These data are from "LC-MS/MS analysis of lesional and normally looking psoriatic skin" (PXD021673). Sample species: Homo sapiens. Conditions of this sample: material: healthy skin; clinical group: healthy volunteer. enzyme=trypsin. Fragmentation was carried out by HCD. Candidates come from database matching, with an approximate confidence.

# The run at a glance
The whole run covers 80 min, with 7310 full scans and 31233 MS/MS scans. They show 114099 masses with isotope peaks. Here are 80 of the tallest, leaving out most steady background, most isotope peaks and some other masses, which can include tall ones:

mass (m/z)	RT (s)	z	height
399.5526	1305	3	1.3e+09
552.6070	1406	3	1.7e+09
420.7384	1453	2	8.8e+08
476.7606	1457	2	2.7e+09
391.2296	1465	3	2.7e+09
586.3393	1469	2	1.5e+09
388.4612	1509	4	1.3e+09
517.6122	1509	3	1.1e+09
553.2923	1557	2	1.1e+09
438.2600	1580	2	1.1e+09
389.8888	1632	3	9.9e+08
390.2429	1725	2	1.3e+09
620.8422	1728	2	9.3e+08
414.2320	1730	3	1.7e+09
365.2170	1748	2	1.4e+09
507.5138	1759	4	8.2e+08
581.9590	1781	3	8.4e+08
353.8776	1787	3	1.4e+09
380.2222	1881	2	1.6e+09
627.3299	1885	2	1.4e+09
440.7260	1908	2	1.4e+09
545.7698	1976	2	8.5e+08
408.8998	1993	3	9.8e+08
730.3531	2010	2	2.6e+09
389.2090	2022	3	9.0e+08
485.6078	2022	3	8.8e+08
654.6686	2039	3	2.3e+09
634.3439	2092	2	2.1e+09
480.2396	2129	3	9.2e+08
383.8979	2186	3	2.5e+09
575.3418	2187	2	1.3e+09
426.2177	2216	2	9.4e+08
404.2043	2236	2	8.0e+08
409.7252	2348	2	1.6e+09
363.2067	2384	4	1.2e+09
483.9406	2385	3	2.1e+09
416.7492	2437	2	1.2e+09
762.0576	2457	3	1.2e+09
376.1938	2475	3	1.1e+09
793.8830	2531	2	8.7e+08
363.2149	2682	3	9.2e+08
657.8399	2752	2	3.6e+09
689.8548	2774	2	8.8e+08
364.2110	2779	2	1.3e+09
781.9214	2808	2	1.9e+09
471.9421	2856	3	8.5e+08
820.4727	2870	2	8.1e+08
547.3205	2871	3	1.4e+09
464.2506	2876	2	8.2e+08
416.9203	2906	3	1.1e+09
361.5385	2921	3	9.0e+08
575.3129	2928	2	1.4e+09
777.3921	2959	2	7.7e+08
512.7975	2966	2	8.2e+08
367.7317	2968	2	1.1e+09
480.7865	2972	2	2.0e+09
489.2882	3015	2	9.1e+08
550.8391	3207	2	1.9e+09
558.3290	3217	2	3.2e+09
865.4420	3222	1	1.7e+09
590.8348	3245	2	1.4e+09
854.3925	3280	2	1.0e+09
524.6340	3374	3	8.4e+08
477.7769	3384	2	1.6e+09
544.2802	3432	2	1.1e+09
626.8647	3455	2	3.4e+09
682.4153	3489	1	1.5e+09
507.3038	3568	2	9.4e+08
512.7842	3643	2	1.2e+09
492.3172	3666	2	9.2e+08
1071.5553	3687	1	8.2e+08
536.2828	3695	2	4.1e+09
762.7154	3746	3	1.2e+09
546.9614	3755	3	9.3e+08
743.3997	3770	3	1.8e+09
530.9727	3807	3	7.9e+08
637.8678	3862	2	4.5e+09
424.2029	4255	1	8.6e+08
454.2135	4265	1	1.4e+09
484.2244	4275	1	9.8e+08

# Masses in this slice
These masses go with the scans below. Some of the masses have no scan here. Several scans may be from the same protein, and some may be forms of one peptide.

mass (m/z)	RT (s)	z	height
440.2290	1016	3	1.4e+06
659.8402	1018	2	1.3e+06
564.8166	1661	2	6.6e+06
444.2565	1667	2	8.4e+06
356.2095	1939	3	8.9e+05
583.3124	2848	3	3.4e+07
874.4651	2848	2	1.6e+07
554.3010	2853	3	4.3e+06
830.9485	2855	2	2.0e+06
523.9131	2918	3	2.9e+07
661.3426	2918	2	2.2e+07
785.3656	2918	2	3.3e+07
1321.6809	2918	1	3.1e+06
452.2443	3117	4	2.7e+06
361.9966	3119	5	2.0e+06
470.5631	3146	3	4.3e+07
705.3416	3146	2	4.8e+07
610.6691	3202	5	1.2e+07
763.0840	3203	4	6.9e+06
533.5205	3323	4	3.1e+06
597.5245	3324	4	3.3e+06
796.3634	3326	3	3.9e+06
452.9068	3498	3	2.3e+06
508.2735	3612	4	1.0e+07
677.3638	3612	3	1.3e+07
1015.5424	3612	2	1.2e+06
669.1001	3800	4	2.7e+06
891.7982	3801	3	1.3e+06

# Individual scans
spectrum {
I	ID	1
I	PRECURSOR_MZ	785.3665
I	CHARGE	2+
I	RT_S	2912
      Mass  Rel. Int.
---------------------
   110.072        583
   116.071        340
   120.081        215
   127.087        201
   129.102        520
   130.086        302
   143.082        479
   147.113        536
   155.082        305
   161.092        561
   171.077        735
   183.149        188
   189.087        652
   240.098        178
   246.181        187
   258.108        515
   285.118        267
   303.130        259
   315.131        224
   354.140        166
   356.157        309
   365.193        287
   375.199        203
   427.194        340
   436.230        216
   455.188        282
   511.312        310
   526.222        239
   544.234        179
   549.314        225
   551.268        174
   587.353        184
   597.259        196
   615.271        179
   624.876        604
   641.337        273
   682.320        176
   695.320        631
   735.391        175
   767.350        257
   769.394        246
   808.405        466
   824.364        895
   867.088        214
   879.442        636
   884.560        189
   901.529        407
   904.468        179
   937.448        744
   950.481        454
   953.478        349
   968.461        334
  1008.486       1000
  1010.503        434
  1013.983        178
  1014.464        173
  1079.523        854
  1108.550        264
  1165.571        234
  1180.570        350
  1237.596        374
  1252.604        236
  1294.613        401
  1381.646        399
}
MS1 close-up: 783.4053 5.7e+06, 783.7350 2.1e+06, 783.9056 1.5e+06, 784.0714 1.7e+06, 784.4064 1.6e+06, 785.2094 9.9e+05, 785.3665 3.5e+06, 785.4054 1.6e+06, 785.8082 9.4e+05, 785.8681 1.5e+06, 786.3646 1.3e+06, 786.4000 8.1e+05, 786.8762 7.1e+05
Suggested sequence: STSGGTAALGC[+305.0682]LVK 85%
Source protein: Immunoglobulin gamma-1 heavy chain (P0DOX5) (or a close relative)
Ion assignments:
| m/z | ion |
|---|---|
| 147.11 | y1+ +K |
| 246.18 | y2+ +V |
| 767.35 | y4+ +C[+305.0682]L |
| 824.36 | y5+ +G |
| 937.45 | y6+ +L |
| 1008.49 | y7+ +A |
| 1079.52 | y8+ +A |
| 1180.57 | y9+ +T |
| 1237.60 | y10+ +G |
| 1294.61 | y11+ +G |
| 1381.65 | y12+ +S |
| 189.09 | b2+ +ST |
| 129.10 | y1-H2O+ |
| 130.09 | y1-NH3+ |
| 682.32 | y12-H2O++ |
| 171.08 | b2-H2O+ |
| 258.11 | b3-H2O+ |
| 315.13 | b4-H2O+ |
| 544.23 | b7-H2O+ |
| 615.27 | b8-H2O+ |
| 161.09 | a2+ |
| 143.08 | int. AA |
| 303.13 | int. TSGG |

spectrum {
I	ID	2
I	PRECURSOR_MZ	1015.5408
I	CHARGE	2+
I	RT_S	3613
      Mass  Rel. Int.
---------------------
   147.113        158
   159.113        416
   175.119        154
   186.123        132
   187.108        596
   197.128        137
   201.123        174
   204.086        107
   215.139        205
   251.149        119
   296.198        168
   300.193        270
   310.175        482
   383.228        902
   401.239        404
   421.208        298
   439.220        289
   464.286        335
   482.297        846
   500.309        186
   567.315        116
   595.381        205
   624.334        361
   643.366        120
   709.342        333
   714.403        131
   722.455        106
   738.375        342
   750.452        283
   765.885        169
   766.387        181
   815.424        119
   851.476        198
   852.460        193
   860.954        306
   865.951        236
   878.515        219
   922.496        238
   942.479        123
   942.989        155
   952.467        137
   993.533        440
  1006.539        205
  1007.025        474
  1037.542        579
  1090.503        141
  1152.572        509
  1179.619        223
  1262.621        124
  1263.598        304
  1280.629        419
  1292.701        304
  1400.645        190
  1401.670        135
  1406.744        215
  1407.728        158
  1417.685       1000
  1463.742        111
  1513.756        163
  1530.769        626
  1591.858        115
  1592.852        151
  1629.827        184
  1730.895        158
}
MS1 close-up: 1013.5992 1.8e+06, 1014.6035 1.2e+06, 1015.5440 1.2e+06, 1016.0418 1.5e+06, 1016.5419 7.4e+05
Suggested sequence: SVLTVLHQDWLNGKEYK 99%
Source protein: Immunoglobulin gamma-1 heavy chain (P0DOX5) (or a close relative)
Ion assignments:
| m/z | ion |
|---|---|
| 147.11 | y1+ +K |
| 310.18 | y2+ +Y |
| 439.22 | y3+ +E |
| 567.32 | y4+ +K |
| 624.33 | y5+ +G |
| 738.38 | y6+ +N |
| 851.48 | y7+ +L |
| 1037.54 | y8+ +W |
| 1152.57 | y9+ +D |
| 1280.63 | y10+ +Q |
| 1417.69 | y11+ +H |
| 709.34 | y11++ |
| 1530.77 | y12+ +L |
| 765.89 | y12++ |
| 1629.83 | y13+ +V |
| 815.42 | y13++ |
| 1730.90 | y14+ +T |
| 865.95 | y14++ |
| 922.50 | y15++ +L |
| 187.11 | b2+ +SV |
| 300.19 | b3+ +L |
| 401.24 | b4+ +T |
| 500.31 | b5+ +V |
| 750.45 | b7+ +LH |
| 878.52 | b8+ +Q |
| 993.53 | b9+ +D |
| 1179.62 | b10+ +W |
| 1292.70 | b11+ +L |
| 1406.74 | b12+ +N |
| 1463.74 | b13+ +G |
| 1591.86 | b14+ +K |
| 860.95 | b15++ +E |
| 942.48 | b16++ +Y |
| 421.21 | y3-H2O+ |
| 1262.62 | y10-H2O+ |
| 1263.60 | y10-NH3+ |
| 1400.65 | y11-NH3+ |
| 1513.76 | y12-NH3+ |
| 383.23 | b4-H2O+ |
| 482.30 | b5-H2O+ |
| 595.38 | b6-H2O+ |
| 159.11 | a2+ |
| 722.46 | a7+ |
| 1006.54 | p-H2O++ |
| 1007.03 | p-NH3++ |
| 186.12 | int. GK |
| 197.13 | int. LT-H2O |
| 201.12 | int. TV |
| 215.14 | int. LT |
| 251.15 | int. LH |
| 766.39 | y12++ M+1 |
| 942.99 | b16++ M+1 |
| 1592.85 | b14+ M+1 |

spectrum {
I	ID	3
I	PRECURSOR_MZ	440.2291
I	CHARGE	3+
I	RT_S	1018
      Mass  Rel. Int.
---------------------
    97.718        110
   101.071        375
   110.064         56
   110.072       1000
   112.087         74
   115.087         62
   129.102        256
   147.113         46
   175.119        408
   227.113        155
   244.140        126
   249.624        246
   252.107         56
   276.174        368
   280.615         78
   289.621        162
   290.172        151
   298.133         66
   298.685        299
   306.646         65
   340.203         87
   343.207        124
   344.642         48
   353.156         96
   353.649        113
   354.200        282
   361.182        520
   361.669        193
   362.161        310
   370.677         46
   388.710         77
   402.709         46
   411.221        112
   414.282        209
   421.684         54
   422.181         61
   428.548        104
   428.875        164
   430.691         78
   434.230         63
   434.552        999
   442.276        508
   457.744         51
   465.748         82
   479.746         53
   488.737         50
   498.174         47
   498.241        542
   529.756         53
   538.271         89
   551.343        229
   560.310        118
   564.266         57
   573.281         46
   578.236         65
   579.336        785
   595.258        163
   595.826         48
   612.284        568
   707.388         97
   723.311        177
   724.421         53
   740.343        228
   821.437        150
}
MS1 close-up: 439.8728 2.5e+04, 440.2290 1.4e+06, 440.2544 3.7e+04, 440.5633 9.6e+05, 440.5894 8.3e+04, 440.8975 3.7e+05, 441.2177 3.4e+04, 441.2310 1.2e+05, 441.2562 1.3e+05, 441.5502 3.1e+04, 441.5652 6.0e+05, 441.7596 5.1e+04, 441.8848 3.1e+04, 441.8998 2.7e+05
Suggested sequence: SRVVHQNHGER 99%
Source protein: Unconventional myosin-Ic (MYO1C, O00159)
Ion assignments:
| m/z | ion |
|---|---|
| 175.12 | y1+ +R |
| 361.18 | y3+ +GE |
| 498.24 | y4+ +H |
| 249.62 | y4++ |
| 612.28 | y5+ +N |
| 306.65 | y5++ |
| 740.34 | y6+ +Q |
| 370.68 | y6++ |
| 488.74 | y8++ +VH |
| 538.27 | y9++ +V |
| 244.14 | b2+ +SR |
| 343.21 | b3+ +V |
| 442.28 | b4+ +V |
| 579.34 | b5+ +H |
| 290.17 | b5++ |
| 707.39 | b6+ +Q |
| 354.20 | b6++ |
| 821.44 | b7+ +N |
| 411.22 | b7++ |
| 479.75 | b8++ +H |
| 595.26 | y5-NH3+ |
| 298.13 | y5-NH3++ |
| 723.31 | y6-NH3+ |
| 361.67 | y6-H2O++ |
| 362.16 | y6-NH3++ |
| 430.69 | y7-NH3++ |
| 529.76 | y9-NH3++ |
| 227.11 | b2-NH3+ |
| 402.71 | b7-NH3++ |
| 564.27 | b10-NH3++ |
| 414.28 | a4+ |
| 551.34 | a5+ |
| 434.23 | p-H2O+++ |
| 434.55 | p-NH3+++ |
| 252.11 | int. NH |
| 101.07 | immonium Q |
| 110.07 | immonium H |
| 112.09 | immonium R-NH3 |

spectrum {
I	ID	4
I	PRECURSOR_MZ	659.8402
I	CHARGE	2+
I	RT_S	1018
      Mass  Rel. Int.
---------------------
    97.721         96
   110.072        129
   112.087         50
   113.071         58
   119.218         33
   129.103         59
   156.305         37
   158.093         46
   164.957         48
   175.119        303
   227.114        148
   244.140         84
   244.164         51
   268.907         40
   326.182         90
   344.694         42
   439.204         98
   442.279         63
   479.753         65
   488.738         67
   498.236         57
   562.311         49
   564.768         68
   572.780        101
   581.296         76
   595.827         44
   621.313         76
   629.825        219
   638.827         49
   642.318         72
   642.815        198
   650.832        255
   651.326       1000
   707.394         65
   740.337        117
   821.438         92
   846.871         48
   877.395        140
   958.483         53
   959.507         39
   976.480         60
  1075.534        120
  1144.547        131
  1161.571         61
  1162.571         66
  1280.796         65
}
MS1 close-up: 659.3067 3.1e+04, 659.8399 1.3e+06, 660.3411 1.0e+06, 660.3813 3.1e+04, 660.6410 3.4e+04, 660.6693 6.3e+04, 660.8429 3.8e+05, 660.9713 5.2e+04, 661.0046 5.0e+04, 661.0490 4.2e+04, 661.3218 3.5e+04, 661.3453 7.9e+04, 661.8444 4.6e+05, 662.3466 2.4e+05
The same neutral mass as scan 3, in a different charge state and at about the same time. Shared peaks include that scan's b4+, b6+, b7+, b8++, y1+, y4+, y6+ and y8++.
Suggested sequence: SRVVHQNHGER 99%
Source protein: Unconventional myosin-Ic (MYO1C, O00159)
Ion assignments:
| m/z | ion |
|---|---|
| 175.12 | y1+ +R |
| 498.24 | y4+ +HGE |
| 740.34 | y6+ +QN |
| 877.40 | y7+ +H |
| 439.20 | y7++ |
| 976.48 | y8+ +V |
| 488.74 | y8++ |
| 1075.53 | y9+ +V |
| 244.14 | b2+ +SR |
| 442.28 | b4+ +VV |
| 707.39 | b6+ +HQ |
| 821.44 | b7+ +N |
| 958.48 | b8+ +H |
| 479.75 | b8++ |
| 1144.55 | b10+ +GE |
| 572.78 | b10++ |
| 158.09 | y1-NH3+ |
| 227.11 | b2-NH3+ |
| 326.18 | b3-NH3+ |
| 562.31 | b5-NH3+ |
| 650.83 | p-H2O++ |
| 651.33 | p-NH3++ |
| 110.07 | immonium H |
| 112.09 | immonium R-NH3 |

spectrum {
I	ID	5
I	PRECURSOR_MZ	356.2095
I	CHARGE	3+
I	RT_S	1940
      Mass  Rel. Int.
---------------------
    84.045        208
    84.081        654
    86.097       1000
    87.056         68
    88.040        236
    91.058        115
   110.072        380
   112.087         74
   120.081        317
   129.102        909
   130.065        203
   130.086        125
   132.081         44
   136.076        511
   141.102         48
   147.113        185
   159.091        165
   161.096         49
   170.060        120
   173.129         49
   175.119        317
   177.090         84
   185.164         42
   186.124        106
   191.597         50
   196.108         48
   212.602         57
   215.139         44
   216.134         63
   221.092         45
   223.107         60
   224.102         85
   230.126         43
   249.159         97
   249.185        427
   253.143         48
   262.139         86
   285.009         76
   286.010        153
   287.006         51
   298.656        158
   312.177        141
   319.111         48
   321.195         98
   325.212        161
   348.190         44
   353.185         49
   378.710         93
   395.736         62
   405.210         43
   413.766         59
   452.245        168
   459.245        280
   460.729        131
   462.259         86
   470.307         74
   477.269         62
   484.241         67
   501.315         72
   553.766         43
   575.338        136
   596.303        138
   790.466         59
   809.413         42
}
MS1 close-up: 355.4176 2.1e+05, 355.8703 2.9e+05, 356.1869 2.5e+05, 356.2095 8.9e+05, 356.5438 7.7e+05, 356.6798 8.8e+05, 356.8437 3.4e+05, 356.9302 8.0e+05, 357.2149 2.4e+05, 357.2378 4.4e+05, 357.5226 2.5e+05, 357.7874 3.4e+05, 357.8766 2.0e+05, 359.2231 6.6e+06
Suggested sequence: LYSKLTVDK 90%
Source protein: Immunoglobulin gamma-1 heavy chain (P0DOX5) (or a close relative)
Ion assignments:
| m/z | ion |
|---|---|
| 147.11 | y1+ +K |
| 262.14 | y2+ +D |
| 462.26 | y4+ +TV |
| 575.34 | y5+ +L |
| 790.47 | y7+ +SK |
| 395.74 | y7++ |
| 477.27 | y8++ +Y |
| 129.10 | y1-H2O+ |
| 130.09 | y1-NH3+ |
| 452.25 | b8-NH3++ |
| 249.16 | a2+ |
| 84.08 | immonium K-NH3 |
| 86.10 | immonium L/I |
| 88.04 | immonium D |
| 136.08 | immonium Y |

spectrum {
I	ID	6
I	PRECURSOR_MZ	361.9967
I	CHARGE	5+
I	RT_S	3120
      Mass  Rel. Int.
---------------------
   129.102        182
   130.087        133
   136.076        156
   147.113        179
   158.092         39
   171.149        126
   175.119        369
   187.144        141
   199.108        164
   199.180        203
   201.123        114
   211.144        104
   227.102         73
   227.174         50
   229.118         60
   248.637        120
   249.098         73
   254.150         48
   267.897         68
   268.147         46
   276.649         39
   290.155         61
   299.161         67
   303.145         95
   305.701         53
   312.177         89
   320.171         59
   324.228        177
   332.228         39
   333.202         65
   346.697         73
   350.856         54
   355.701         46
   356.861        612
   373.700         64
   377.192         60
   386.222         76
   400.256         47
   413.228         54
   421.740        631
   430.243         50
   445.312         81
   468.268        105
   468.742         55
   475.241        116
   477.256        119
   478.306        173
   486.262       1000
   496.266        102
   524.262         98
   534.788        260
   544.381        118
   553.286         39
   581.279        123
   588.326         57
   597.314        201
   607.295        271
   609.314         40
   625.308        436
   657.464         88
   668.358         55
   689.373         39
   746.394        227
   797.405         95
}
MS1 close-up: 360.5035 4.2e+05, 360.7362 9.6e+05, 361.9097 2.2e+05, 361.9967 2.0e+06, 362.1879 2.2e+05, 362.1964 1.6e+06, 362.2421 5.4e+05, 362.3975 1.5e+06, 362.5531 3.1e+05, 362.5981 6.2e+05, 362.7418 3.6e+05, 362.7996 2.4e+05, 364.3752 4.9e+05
Suggested sequence: YRGFTIPEAFRGVHR 99%
Source protein: Chloride intracellular channel protein 1 (CLIC1, O00299)
Ion assignments:
| m/z | ion |
|---|---|
| 175.12 | y1+ +R |
| 312.18 | y2+ +H |
| 468.27 | y4+ +GV |
| 386.22 | y6++ +FR |
| 421.74 | y7++ +A |
| 486.26 | y8++ +E |
| 534.79 | y9++ +P |
| 356.86 | y9+++ |
| 477.26 | y12+++ +FTI |
| 496.27 | y13+++ +G |
| 320.17 | b2+ +YR |
| 377.19 | b3+ +G |
| 524.26 | b4+ +F |
| 625.31 | b5+ +T |
| 158.09 | y1-NH3+ |
| 413.23 | y7-NH3++ |
| 303.15 | b2-NH3+ |
| 607.30 | b5-H2O+ |
| 597.31 | a5+ |
| 199.11 | int. PE-CO |
| 211.14 | int. IP |
| 227.10 | int. PE |
| 136.08 | immonium Y |

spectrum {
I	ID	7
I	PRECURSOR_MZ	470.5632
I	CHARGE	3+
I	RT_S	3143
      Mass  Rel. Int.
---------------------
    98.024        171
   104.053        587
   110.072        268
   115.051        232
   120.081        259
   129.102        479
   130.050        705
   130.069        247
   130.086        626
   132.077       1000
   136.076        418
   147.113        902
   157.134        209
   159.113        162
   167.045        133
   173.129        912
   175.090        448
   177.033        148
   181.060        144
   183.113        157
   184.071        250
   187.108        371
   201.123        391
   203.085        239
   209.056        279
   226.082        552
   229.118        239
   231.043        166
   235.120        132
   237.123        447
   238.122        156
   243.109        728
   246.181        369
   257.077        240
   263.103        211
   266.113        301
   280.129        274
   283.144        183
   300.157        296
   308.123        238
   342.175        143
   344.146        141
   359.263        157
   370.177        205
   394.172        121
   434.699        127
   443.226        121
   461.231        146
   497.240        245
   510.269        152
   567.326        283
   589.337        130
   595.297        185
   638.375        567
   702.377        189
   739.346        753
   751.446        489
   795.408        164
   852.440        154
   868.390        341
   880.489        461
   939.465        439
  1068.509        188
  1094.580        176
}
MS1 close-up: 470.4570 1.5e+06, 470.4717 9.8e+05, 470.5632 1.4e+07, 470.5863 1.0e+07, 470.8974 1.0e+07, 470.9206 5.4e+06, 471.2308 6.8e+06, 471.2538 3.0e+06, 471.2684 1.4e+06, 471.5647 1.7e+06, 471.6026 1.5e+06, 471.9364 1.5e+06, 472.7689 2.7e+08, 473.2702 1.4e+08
Suggested sequence: NQVSLTC[+305.0682]LVK 85%
Source protein: Immunoglobulin gamma-1 heavy chain (P0DOX5) (or a close relative)
Ion assignments:
| m/z | ion |
|---|---|
| 147.11 | y1+ +K |
| 246.18 | y2+ +V |
| 359.26 | y3+ +L |
| 868.39 | y5+ +TC[+305.0682] |
| 434.70 | y5++ |
| 1068.51 | y7+ +SL |
| 243.11 | b2+ +NQ |
| 342.18 | b3+ +V |
| 129.10 | y1-H2O+ |
| 130.09 | y1-NH3+ |
| 226.08 | b2-NH3+ |

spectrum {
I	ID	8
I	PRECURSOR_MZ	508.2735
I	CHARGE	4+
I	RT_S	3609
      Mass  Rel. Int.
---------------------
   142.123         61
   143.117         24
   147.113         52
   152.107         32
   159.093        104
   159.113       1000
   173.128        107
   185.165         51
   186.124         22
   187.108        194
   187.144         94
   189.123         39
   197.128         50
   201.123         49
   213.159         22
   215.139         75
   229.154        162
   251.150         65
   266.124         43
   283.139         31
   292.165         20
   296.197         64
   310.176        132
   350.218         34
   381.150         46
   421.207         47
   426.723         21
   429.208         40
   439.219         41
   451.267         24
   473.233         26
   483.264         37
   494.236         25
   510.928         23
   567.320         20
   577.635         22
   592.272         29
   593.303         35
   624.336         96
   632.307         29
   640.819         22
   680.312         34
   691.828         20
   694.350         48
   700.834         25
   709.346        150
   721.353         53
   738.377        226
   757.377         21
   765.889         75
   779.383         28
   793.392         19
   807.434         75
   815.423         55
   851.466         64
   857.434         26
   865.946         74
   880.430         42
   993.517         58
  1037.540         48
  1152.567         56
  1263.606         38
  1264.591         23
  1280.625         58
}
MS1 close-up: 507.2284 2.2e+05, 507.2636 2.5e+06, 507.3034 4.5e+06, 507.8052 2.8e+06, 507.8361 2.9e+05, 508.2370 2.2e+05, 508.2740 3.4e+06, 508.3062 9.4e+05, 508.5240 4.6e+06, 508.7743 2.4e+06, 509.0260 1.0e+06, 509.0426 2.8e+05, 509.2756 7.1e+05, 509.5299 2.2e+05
Same neutral mass as scan 2, in a different charge state and at about the same time. Recurring here: scan 2's y7+, y8+, y9+, y10+, y11++, y12++, y13++ and y14++.
Suggested sequence: SVLTVLHQDWLNGKEYK 99%
Source protein: Immunoglobulin gamma-1 heavy chain (P0DOX5) (or a close relative)
Ion assignments:
| m/z | ion |
|---|---|
| 147.11 | y1+ +K |
| 310.18 | y2+ +Y |
| 439.22 | y3+ +E |
| 624.34 | y5+ +GK |
| 738.38 | y6+ +N |
| 851.47 | y7+ +L |
| 1037.54 | y8+ +W |
| 1152.57 | y9+ +D |
| 1280.63 | y10+ +Q |
| 640.82 | y10++ |
| 709.35 | y11++ +H |
| 473.23 | y11+++ |
| 765.89 | y12++ +L |
| 510.93 | y12+++ |
| 815.42 | y13++ +V |
| 865.95 | y14++ +T |
| 577.64 | y14+++ |
| 187.11 | b2+ +SV |
| 292.17 | y2-H2O+ |
| 421.21 | y3-H2O+ |
| 721.35 | y6-NH3+ |
| 1263.61 | y10-NH3+ |
| 632.31 | y10-NH3++ |
| 700.83 | y11-NH3++ |
| 757.38 | y12-NH3++ |
| 857.43 | y14-NH3++ |
| 159.11 | a2+ |
| 173.13 | int. TV-CO |
| 185.17 | int. VL-CO |
| 186.12 | int. GK |
| 187.14 | int. LT-CO |
| 197.13 | int. LT-H2O |
| 201.12 | int. TV |
| 213.16 | int. VL |
| 215.14 | int. LT |
| 251.15 | int. LH |
| 266.12 | int. HQ |
| 350.22 | int. VLH |
| 381.15 | int. HQD |
| 429.21 | int. NGKE |
| 451.27 | int. TVLH |
| 494.24 | int. LHQD |
| 159.09 | immonium W |

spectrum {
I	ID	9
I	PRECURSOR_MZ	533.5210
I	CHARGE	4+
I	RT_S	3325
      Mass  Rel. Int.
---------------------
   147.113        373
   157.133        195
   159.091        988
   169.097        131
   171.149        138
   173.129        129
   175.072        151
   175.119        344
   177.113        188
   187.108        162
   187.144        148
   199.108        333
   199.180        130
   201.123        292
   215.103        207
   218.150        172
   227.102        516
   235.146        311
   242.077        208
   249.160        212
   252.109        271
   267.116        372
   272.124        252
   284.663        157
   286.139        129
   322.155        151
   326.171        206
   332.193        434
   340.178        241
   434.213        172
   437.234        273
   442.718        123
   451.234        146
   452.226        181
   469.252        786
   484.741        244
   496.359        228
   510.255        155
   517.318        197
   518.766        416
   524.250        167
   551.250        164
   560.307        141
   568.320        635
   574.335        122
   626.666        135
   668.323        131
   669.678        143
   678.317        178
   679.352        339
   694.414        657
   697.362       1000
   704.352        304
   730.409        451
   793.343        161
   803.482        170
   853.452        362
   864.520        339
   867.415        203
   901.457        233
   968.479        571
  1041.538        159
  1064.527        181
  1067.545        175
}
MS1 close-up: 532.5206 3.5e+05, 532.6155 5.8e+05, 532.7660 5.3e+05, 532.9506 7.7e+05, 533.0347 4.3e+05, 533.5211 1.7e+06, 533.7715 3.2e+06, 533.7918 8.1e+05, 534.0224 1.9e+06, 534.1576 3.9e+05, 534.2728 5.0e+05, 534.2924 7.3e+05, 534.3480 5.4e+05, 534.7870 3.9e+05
Suggested sequence: PEVKFNWYVDGVEVHNAK 99%
Source protein: Immunoglobulin gamma-1 heavy chain (P0DOX5) (or a close relative)
Ion assignments:
| m/z | ion |
|---|---|
| 147.11 | y1+ +K |
| 218.15 | y2+ +A |
| 332.19 | y3+ +N |
| 469.25 | y4+ +H |
| 568.32 | y5+ +V |
| 284.66 | y5++ |
| 697.36 | y6+ +E |
| 853.45 | y8+ +GV |
| 968.48 | y9+ +D |
| 484.74 | y9++ |
| 1067.55 | y10+ +V |
| 227.10 | b2+ +PE |
| 326.17 | b3+ +V |
| 901.46 | b7+ |
| 451.23 | b7++ |
| 1064.53 | b8+ +Y |
| 668.32 | b11++ +VDG |
| 201.12 | y2-NH3+ |
| 452.23 | y4-NH3+ |
| 679.35 | y6-H2O+ |
| 340.18 | y6-H2O++ |
| 437.23 | b4-NH3+ |
| 442.72 | b7-NH3++ |
| 524.25 | b8-NH3++ |
| 199.11 | a2+ |
| 187.11 | int. VD-CO |
| 215.10 | int. VD |
| 252.11 | int. HN |
| 272.12 | int. VDG |
| 286.14 | int. GVE |
| 159.09 | immonium W |

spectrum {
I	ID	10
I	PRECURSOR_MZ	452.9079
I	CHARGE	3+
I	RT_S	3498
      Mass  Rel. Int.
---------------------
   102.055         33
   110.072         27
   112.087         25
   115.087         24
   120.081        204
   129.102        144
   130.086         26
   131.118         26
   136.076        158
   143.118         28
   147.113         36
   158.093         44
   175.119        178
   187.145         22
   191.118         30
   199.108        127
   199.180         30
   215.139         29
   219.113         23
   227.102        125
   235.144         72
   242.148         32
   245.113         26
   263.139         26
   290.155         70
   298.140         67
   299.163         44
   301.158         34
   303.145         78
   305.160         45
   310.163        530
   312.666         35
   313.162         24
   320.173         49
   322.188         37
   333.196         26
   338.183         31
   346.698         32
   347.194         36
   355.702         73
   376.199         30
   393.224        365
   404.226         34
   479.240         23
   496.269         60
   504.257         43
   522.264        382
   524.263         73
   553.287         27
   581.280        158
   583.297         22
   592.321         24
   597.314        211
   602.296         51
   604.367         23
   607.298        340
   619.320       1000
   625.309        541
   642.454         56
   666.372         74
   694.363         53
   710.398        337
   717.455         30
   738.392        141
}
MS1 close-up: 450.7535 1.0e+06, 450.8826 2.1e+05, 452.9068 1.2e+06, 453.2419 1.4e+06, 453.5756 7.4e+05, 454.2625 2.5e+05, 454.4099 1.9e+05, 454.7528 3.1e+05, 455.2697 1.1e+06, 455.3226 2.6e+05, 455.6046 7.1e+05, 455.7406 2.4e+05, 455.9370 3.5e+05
Relative to scan 6, this peptide measures about 449.25 Da lighter. The peaks in common include scan 6's b2+, b4+, b5+ and y1+. Shifted by that mass, divided by the ion's charge: that scan's y9++ to 310.16 (y5++ here).
Suggested sequence: YRGFTIPEAFR 99%
Source protein: Chloride intracellular channel protein 1 (CLIC1, O00299)
Ion assignments:
| m/z | ion |
|---|---|
| 175.12 | y1+ +R |
| 322.19 | y2+ +F |
| 393.22 | y3+ +A |
| 522.26 | y4+ +E |
| 619.32 | y5+ +P |
| 310.16 | y5++ |
| 597.31 | y10++ |
| 320.17 | b2+ +YR |
| 524.26 | b4+ +GF |
| 625.31 | b5+ +T |
| 313.16 | b5++ |
| 738.39 | b6+ +I |
| 158.09 | y1-NH3+ |
| 305.16 | y2-NH3+ |
| 376.20 | y3-NH3+ |
| 504.26 | y4-H2O+ |
| 602.30 | y5-NH3+ |
| 301.16 | y5-H2O++ |
| 303.15 | b2-NH3+ |
| 607.30 | b5-H2O+ |
| 496.27 | a4+ |
| 710.40 | a6+ |
| 187.15 | int. TI-CO |
| 191.12 | int. AF-CO |
| 199.11 | int. PE-CO |
| 215.14 | int. TI |
| 219.11 | int. AF |
| 227.10 | int. PE |
| 298.14 | int. PEA |
| 102.06 | immonium E |
| 112.09 | immonium R-NH3 |
| 120.08 | immonium F |
| 136.08 | immonium Y |

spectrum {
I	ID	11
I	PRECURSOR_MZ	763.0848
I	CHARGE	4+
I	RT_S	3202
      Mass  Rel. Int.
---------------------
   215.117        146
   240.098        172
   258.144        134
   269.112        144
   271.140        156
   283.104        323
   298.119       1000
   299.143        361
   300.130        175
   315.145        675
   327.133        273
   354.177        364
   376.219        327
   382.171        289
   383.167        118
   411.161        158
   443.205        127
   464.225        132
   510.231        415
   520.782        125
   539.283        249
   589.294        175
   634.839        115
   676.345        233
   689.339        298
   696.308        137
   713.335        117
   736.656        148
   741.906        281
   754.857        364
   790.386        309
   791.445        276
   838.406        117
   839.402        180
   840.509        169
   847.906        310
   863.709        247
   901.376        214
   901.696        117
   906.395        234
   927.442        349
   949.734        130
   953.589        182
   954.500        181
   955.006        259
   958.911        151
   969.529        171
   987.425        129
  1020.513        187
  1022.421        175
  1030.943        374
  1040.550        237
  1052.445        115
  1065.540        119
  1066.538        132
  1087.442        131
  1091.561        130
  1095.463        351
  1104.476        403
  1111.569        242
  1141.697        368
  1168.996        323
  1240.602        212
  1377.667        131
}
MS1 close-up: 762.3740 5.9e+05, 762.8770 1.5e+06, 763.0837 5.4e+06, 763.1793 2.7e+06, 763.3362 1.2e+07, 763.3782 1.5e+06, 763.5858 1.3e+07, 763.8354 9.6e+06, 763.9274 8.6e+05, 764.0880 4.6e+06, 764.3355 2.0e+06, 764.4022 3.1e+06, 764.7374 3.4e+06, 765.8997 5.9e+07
Suggested sequence: WQQGNVFSC[+305.0682]SVMHEALHNHYTQK 90%
Source protein: Immunoglobulin gamma-1 heavy chain (P0DOX5) (or a close relative)
Ion assignments:
| m/z | ion |
|---|---|
| 376.22 | y3+ +TQK |
| 539.28 | y4+ +Y |
| 676.35 | y5+ +H |
| 790.39 | y6+ +N |
| 927.44 | y7+ +H |
| 464.23 | y7++ |
| 1111.57 | y9+ +AL |
| 1240.60 | y10+ +E |
| 1377.67 | y11+ +H |
| 689.34 | y11++ |
| 754.86 | y12++ +M |
| 847.91 | y14++ +SV |
| 1095.46 | y16++ +SC[+305.0682] |
| 1169.00 | y17++ +F |
| 315.15 | b2+ +WQ |
| 443.21 | b3+ +Q |
| 713.34 | b6+ +GNV |
| 258.14 | y2-NH3+ |
| 839.40 | y14-NH3++ |
| 298.12 | b2-NH3+ |
| 696.31 | b6-NH3+ |
| 271.14 | int. GNV |
| 300.13 | int. QGN |

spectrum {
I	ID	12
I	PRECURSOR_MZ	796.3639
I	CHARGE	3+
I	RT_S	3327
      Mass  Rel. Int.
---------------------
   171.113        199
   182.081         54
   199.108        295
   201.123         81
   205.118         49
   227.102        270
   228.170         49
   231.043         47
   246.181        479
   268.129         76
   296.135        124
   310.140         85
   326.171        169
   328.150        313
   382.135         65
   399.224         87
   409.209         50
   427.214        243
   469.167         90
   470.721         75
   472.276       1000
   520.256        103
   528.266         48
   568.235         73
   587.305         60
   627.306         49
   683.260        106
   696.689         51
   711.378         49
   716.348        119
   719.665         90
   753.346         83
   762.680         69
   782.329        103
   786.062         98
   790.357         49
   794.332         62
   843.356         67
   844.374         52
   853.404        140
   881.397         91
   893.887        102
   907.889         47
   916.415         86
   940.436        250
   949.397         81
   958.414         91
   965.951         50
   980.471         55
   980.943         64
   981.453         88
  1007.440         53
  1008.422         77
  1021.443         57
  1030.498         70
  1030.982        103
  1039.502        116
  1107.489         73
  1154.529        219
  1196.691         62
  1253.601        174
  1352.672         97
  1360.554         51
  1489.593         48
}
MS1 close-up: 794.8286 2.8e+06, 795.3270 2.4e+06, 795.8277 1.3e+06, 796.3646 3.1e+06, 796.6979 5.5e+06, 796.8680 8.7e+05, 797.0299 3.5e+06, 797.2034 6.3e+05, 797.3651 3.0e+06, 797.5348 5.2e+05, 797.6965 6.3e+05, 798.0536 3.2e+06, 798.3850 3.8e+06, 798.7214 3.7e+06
Suggested sequence: TPEVTC[+305.0682]VVVDVSHEDPEVK 85%
Source protein: Immunoglobulin gamma-1 heavy chain (P0DOX5) (or a close relative)
Ion assignments:
| m/z | ion |
|---|---|
| 246.18 | y2+ +VK |
| 472.28 | y4+ +PE |
| 587.31 | y5+ +D |
| 716.35 | y6+ +E |
| 853.40 | y7+ +H |
| 940.44 | y8+ +S |
| 470.72 | y8++ |
| 1039.50 | y9+ +V |
| 520.26 | y9++ |
| 1154.53 | y10+ +D |
| 1253.60 | y11+ +V |
| 627.31 | y11++ |
| 1352.67 | y12+ +V |
| 980.94 | y15++ +TC[+305.0682]V |
| 762.68 | y18+++ +PEV |
| 199.11 | b2+ +TP |
| 328.15 | b3+ +E |
| 427.21 | b4+ +V |
| 528.27 | b5+ +T |
| 958.41 | b15++ |
| 228.17 | y2-H2O+ |
| 310.14 | b3-H2O+ |
| 409.21 | b4-H2O+ |
| 949.40 | b15-H2O++ |
| 171.11 | a2+ |
| 399.22 | a4+ |
| 790.36 | p-H2O+++ |
| 201.12 | int. VT |
| 227.10 | int. PE |
| 326.17 | int. PEV |
| 382.14 | int. HED |
| 469.17 | int. SHED |
| 981.45 | y15++ M+1 |

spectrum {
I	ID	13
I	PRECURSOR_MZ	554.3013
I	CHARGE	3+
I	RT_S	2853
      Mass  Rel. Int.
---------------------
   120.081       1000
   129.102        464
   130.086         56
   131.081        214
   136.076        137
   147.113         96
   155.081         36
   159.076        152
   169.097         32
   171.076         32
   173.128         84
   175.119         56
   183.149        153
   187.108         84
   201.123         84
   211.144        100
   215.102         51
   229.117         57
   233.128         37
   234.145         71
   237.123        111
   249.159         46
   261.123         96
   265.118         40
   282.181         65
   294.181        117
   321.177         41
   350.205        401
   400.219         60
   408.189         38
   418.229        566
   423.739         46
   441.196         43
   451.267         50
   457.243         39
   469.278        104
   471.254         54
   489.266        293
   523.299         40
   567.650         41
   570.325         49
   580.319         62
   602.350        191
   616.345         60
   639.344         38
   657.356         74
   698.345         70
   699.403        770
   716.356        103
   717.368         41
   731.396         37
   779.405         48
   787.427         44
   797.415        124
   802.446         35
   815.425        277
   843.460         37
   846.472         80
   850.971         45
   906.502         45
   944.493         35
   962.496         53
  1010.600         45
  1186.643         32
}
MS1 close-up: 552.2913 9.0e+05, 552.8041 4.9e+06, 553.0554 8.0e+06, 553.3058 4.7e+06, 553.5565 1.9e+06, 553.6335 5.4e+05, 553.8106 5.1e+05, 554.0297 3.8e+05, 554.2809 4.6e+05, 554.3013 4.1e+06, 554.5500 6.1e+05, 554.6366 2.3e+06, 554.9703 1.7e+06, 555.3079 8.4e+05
Suggested sequence: SASTKGPSVFPLAPSSK 99%
Source protein: Immunoglobulin gamma-1 heavy chain (P0DOX5)
Ion assignments:
| m/z | ion |
|---|---|
| 147.11 | y1+ +K |
| 234.15 | y2+ +S |
| 321.18 | y3+ +S |
| 418.23 | y4+ +P |
| 489.27 | y5+ +A |
| 602.35 | y6+ +L |
| 699.40 | y7+ +P |
| 350.21 | y7++ |
| 846.47 | y8+ +F |
| 423.74 | y8++ |
| 1186.64 | y12+ |
| 787.43 | y16++ |
| 159.08 | b2+ +SA |
| 716.36 | b8+ |
| 815.43 | b9+ +V |
| 962.50 | b10+ +F |
| 129.10 | y1-H2O+ |
| 130.09 | y1-NH3+ |
| 400.22 | y4-H2O+ |
| 471.25 | y5-H2O+ |
| 457.24 | b5-H2O+ |
| 698.35 | b8-H2O+ |
| 797.42 | b9-H2O+ |
| 131.08 | a2+ |
| 155.08 | int. GP |
| 169.10 | int. AP |
| 183.15 | int. PL-CO |
| 187.11 | int. SV |
| 211.14 | int. PL |
| 282.18 | int. PLA |
| 120.08 | immonium F |

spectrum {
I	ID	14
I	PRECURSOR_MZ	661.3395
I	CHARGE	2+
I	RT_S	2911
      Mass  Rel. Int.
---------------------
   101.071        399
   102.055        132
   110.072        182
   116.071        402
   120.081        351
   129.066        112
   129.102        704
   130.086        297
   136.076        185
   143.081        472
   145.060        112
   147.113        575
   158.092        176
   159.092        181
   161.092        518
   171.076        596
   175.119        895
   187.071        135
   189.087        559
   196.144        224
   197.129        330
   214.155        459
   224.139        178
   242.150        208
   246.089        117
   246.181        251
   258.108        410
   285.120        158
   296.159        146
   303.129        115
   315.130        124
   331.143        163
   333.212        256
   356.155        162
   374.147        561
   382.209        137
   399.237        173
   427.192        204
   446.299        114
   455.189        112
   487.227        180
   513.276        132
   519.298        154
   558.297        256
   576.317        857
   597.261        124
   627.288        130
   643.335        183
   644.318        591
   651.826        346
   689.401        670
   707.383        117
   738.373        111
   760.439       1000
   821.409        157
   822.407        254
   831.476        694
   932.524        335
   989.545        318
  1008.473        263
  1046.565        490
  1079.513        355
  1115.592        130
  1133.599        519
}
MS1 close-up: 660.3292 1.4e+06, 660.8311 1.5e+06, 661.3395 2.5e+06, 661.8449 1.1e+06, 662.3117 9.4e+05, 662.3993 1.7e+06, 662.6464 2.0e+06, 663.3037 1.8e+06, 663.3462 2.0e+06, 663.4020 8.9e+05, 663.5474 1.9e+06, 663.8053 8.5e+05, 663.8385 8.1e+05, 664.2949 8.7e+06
Against scan 1, the neutral mass is about 248.05 Da lighter. Recurring here: scan 1's b2+, y1+ and y2+. Moved by the same mass: that scan's y4+ to 519.30, y5+ to 576.32, y6+ to 689.40, y7+ to 760.44, y8+ to 831.48.
Suggested sequence: STSGGTAALGC[+57.0215]LVK 90%
Source protein: Immunoglobulin gamma-1 heavy chain (P0DOX5) (or a close relative)
Ion assignments:
| m/z | ion |
|---|---|
| 147.11 | y1+ +K |
| 246.18 | y2+ +V |
| 519.30 | y4+ +C[+57.0215]L |
| 576.32 | y5+ +G |
| 689.40 | y6+ +L |
| 760.44 | y7+ +A |
| 831.48 | y8+ +A |
| 932.52 | y9+ +T |
| 989.55 | y10+ +G |
| 1046.57 | y11+ +G |
| 1133.60 | y12+ +S |
| 189.09 | b2+ +ST |
| 129.10 | y1-H2O+ |
| 130.09 | y1-NH3+ |
| 1115.59 | y12-H2O+ |
| 558.30 | y12-H2O++ |
| 171.08 | b2-H2O+ |
| 258.11 | b3-H2O+ |
| 315.13 | b4-H2O+ |
| 161.09 | a2+ |
| 143.08 | int. AA |
| 145.06 | int. SG |
| 242.15 | int. ALG |
| 303.13 | int. TSGG |
| 331.14 | int. LGC[+57.0215] |

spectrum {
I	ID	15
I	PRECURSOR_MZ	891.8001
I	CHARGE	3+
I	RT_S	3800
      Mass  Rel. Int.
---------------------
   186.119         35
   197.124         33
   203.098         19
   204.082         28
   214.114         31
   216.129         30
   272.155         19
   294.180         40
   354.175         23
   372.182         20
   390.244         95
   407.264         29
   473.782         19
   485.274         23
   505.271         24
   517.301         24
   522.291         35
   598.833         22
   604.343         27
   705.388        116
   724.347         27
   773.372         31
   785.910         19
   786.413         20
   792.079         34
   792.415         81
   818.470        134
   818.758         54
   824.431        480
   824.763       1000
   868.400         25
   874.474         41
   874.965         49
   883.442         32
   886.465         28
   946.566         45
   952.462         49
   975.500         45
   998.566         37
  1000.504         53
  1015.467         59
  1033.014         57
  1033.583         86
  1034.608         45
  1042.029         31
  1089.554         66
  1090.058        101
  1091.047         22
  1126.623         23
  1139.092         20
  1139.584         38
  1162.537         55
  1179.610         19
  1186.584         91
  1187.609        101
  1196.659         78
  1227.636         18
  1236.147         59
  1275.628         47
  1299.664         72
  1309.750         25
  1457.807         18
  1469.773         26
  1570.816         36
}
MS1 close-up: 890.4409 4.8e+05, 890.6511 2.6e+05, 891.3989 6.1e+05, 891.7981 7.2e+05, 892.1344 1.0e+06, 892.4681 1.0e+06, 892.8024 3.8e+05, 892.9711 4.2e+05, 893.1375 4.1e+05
Suggested sequence: TTPPVLDSDGSFFLYSKLTVDKSR 99%
Source protein: Immunoglobulin gamma-1 heavy chain (P0DOX5) (or a close relative)
Ion assignments:
| m/z | ion |
|---|---|
| 390.24 | y3+ +KSR |
| 505.27 | y4+ +D |
| 604.34 | y5+ +V |
| 705.39 | y6+ +T |
| 818.47 | y7+ +L |
| 946.57 | y8+ +K |
| 473.78 | y8++ |
| 517.30 | y9++ +S |
| 1196.66 | y10+ +Y |
| 598.83 | y10++ |
| 1309.75 | y11+ +L |
| 874.47 | y15++ |
| 975.50 | y17++ +SD |
| 1033.01 | y18++ +D |
| 1089.55 | y19++ +L |
| 1139.09 | y20++ +V |
| 1187.61 | y21++ +P |
| 792.08 | y21+++ |
| 1236.15 | y22++ +P |
| 824.43 | y22+++ |
| 1227.64 | y22-NH3++ |
| 272.16 | a3+ |
| 294.18 | int. PPV |
| 407.26 | int. PPVL |
| 522.29 | int. PPVLD |
| 792.42 | y21+++ M+1 |
| 824.76 | y22+++ M+1 |
| 1090.06 | y19++ M+1 |
| 1139.58 | y20++ M+1 |

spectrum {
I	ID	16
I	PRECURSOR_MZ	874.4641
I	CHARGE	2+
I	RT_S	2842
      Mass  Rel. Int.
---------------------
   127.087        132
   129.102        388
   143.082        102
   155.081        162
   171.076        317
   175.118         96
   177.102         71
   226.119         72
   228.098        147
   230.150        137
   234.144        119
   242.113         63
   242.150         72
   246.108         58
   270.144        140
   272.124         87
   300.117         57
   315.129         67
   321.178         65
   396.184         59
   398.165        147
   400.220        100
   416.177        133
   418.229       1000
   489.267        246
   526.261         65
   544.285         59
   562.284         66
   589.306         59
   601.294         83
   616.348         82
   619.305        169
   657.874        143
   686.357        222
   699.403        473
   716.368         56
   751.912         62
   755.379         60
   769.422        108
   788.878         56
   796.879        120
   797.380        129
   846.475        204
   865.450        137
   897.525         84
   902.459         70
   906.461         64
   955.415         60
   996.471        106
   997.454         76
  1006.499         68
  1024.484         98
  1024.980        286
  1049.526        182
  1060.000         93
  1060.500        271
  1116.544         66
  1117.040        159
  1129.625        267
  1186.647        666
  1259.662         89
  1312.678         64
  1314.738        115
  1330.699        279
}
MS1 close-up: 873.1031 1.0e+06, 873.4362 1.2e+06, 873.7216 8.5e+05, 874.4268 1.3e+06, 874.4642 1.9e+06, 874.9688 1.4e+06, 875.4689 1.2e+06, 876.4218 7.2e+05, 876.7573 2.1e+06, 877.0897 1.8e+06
Relative to scan 13, the neutral mass is about 87.03 Da heavier. Shared peaks include scan 13's y2+, y3+, y4+, y5+, y7+, y8+ and y12+. Moved by the same mass: scan 13's b2+ to 246.11 (b3+ here), b9+ to 902.46 (b10+ here), b10+ to 1049.53 (b11+ here).
Suggested sequence: SSASTKGPSVFPLAPSSK 99%
Source protein: Immunoglobulin gamma-1 heavy chain (P0DOX5)
Ion assignments:
| m/z | ion |
|---|---|
| 234.14 | y2+ +SK |
| 321.18 | y3+ +S |
| 418.23 | y4+ +P |
| 489.27 | y5+ +A |
| 699.40 | y7+ +PL |
| 846.48 | y8+ +F |
| 1129.63 | y11+ +PSV |
| 1186.65 | y12+ +G |
| 1314.74 | y13+ +K |
| 657.87 | y13++ |
| 751.91 | y15++ +ST |
| 246.11 | b3+ +SSA |
| 562.28 | b6+ +STK |
| 619.31 | b7+ +G |
| 902.46 | b10+ +PSV |
| 1049.53 | b11+ +F |
| 1259.66 | b13+ +PL |
| 1330.70 | b14+ +A |
| 129.10 | y1-H2O+ |
| 400.22 | y4-H2O+ |
| 228.10 | b3-H2O+ |
| 315.13 | b4-H2O+ |
| 416.18 | b5-H2O+ |
| 601.29 | b7-H2O+ |
| 1312.68 | b14-H2O+ |
| 127.09 | int. GP-CO |
| 155.08 | int. GP |
| 230.15 | int. TK |
| 242.11 | int. GPS |
| 272.12 | int. PSS |

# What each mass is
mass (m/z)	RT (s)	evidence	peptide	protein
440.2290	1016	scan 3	SRVVHQNHGER	MYO1C
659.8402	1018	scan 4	SRVVHQNHGER	MYO1C
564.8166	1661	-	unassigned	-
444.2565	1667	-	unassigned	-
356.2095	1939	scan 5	LYSKLTVDK	Immunoglobulin gamma-1 heavy chain (P0DOX5) (or a close relative)
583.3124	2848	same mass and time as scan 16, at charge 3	SSASTKGPSVFPLAPSSK	Immunoglobulin gamma-1 heavy chain (P0DOX5)
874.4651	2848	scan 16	SSASTKGPSVFPLAPSSK	Immunoglobulin gamma-1 heavy chain (P0DOX5)
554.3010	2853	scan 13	SASTKGPSVFPLAPSSK	Immunoglobulin gamma-1 heavy chain (P0DOX5)
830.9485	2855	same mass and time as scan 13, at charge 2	SASTKGPSVFPLAPSSK	Immunoglobulin gamma-1 heavy chain (P0DOX5)
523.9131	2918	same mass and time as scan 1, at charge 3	STSGGTAALGC[+305.0682]LVK	Immunoglobulin gamma-1 heavy chain (P0DOX5) (or a close relative)
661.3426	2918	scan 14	STSGGTAALGC[+57.0215]LVK	Immunoglobulin gamma-1 heavy chain (P0DOX5) (or a close relative)
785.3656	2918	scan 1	STSGGTAALGC[+305.0682]LVK	Immunoglobulin gamma-1 heavy chain (P0DOX5) (or a close relative)
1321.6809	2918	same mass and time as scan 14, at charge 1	STSGGTAALGC[+57.0215]LVK	Immunoglobulin gamma-1 heavy chain (P0DOX5) (or a close relative)
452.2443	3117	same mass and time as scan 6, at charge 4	YRGFTIPEAFRGVHR	CLIC1
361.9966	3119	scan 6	YRGFTIPEAFRGVHR	CLIC1
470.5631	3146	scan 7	NQVSLTC[+305.0682]LVK	Immunoglobulin gamma-1 heavy chain (P0DOX5) (or a close relative)
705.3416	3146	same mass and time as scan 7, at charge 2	NQVSLTC[+305.0682]LVK	Immunoglobulin gamma-1 heavy chain (P0DOX5) (or a close relative)
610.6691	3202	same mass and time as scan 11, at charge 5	WQQGNVFSC[+305.0682]SVMHEALHNHYTQK	Immunoglobulin gamma-1 heavy chain (P0DOX5) (or a close relative)
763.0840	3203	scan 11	WQQGNVFSC[+305.0682]SVMHEALHNHYTQK	Immunoglobulin gamma-1 heavy chain (P0DOX5) (or a close relative)
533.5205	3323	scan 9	PEVKFNWYVDGVEVHNAK	Immunoglobulin gamma-1 heavy chain (P0DOX5) (or a close relative)
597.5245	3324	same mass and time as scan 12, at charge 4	TPEVTC[+305.0682]VVVDVSHEDPEVK	Immunoglobulin gamma-1 heavy chain (P0DOX5) (or a close relative)
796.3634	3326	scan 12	TPEVTC[+305.0682]VVVDVSHEDPEVK	Immunoglobulin gamma-1 heavy chain (P0DOX5) (or a close relative)
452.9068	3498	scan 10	YRGFTIPEAFR	CLIC1
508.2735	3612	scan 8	SVLTVLHQDWLNGKEYK	Immunoglobulin gamma-1 heavy chain (P0DOX5) (or a close relative)
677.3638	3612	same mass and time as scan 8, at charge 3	SVLTVLHQDWLNGKEYK	Immunoglobulin gamma-1 heavy chain (P0DOX5) (or a close relative)
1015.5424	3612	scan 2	SVLTVLHQDWLNGKEYK	Immunoglobulin gamma-1 heavy chain (P0DOX5) (or a close relative)
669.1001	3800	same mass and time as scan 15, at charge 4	TTPPVLDSDGSFFLYSKLTVDKSR	Immunoglobulin gamma-1 heavy chain (P0DOX5) (or a close relative)
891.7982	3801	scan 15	TTPPVLDSDGSFFLYSKLTVDKSR	Immunoglobulin gamma-1 heavy chain (P0DOX5) (or a close relative)

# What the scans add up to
- Scans 1, 2, 5, 7, 8, 9, 11, 12, 13, 14, 15 and 16: 10 peptides of Immunoglobulin gamma-1 heavy chain (P0DOX5). These scans cover residues 118-149, 258-290, 306-322, 363-372 and 395-441 of its 449 residues. 8 of the peptides could also come from a close relative.
- Scans 6 and 10: 2 peptides of Chloride intracellular channel protein 1 (CLIC1, O00299). These scans cover residues 194-208 of its 241 residues.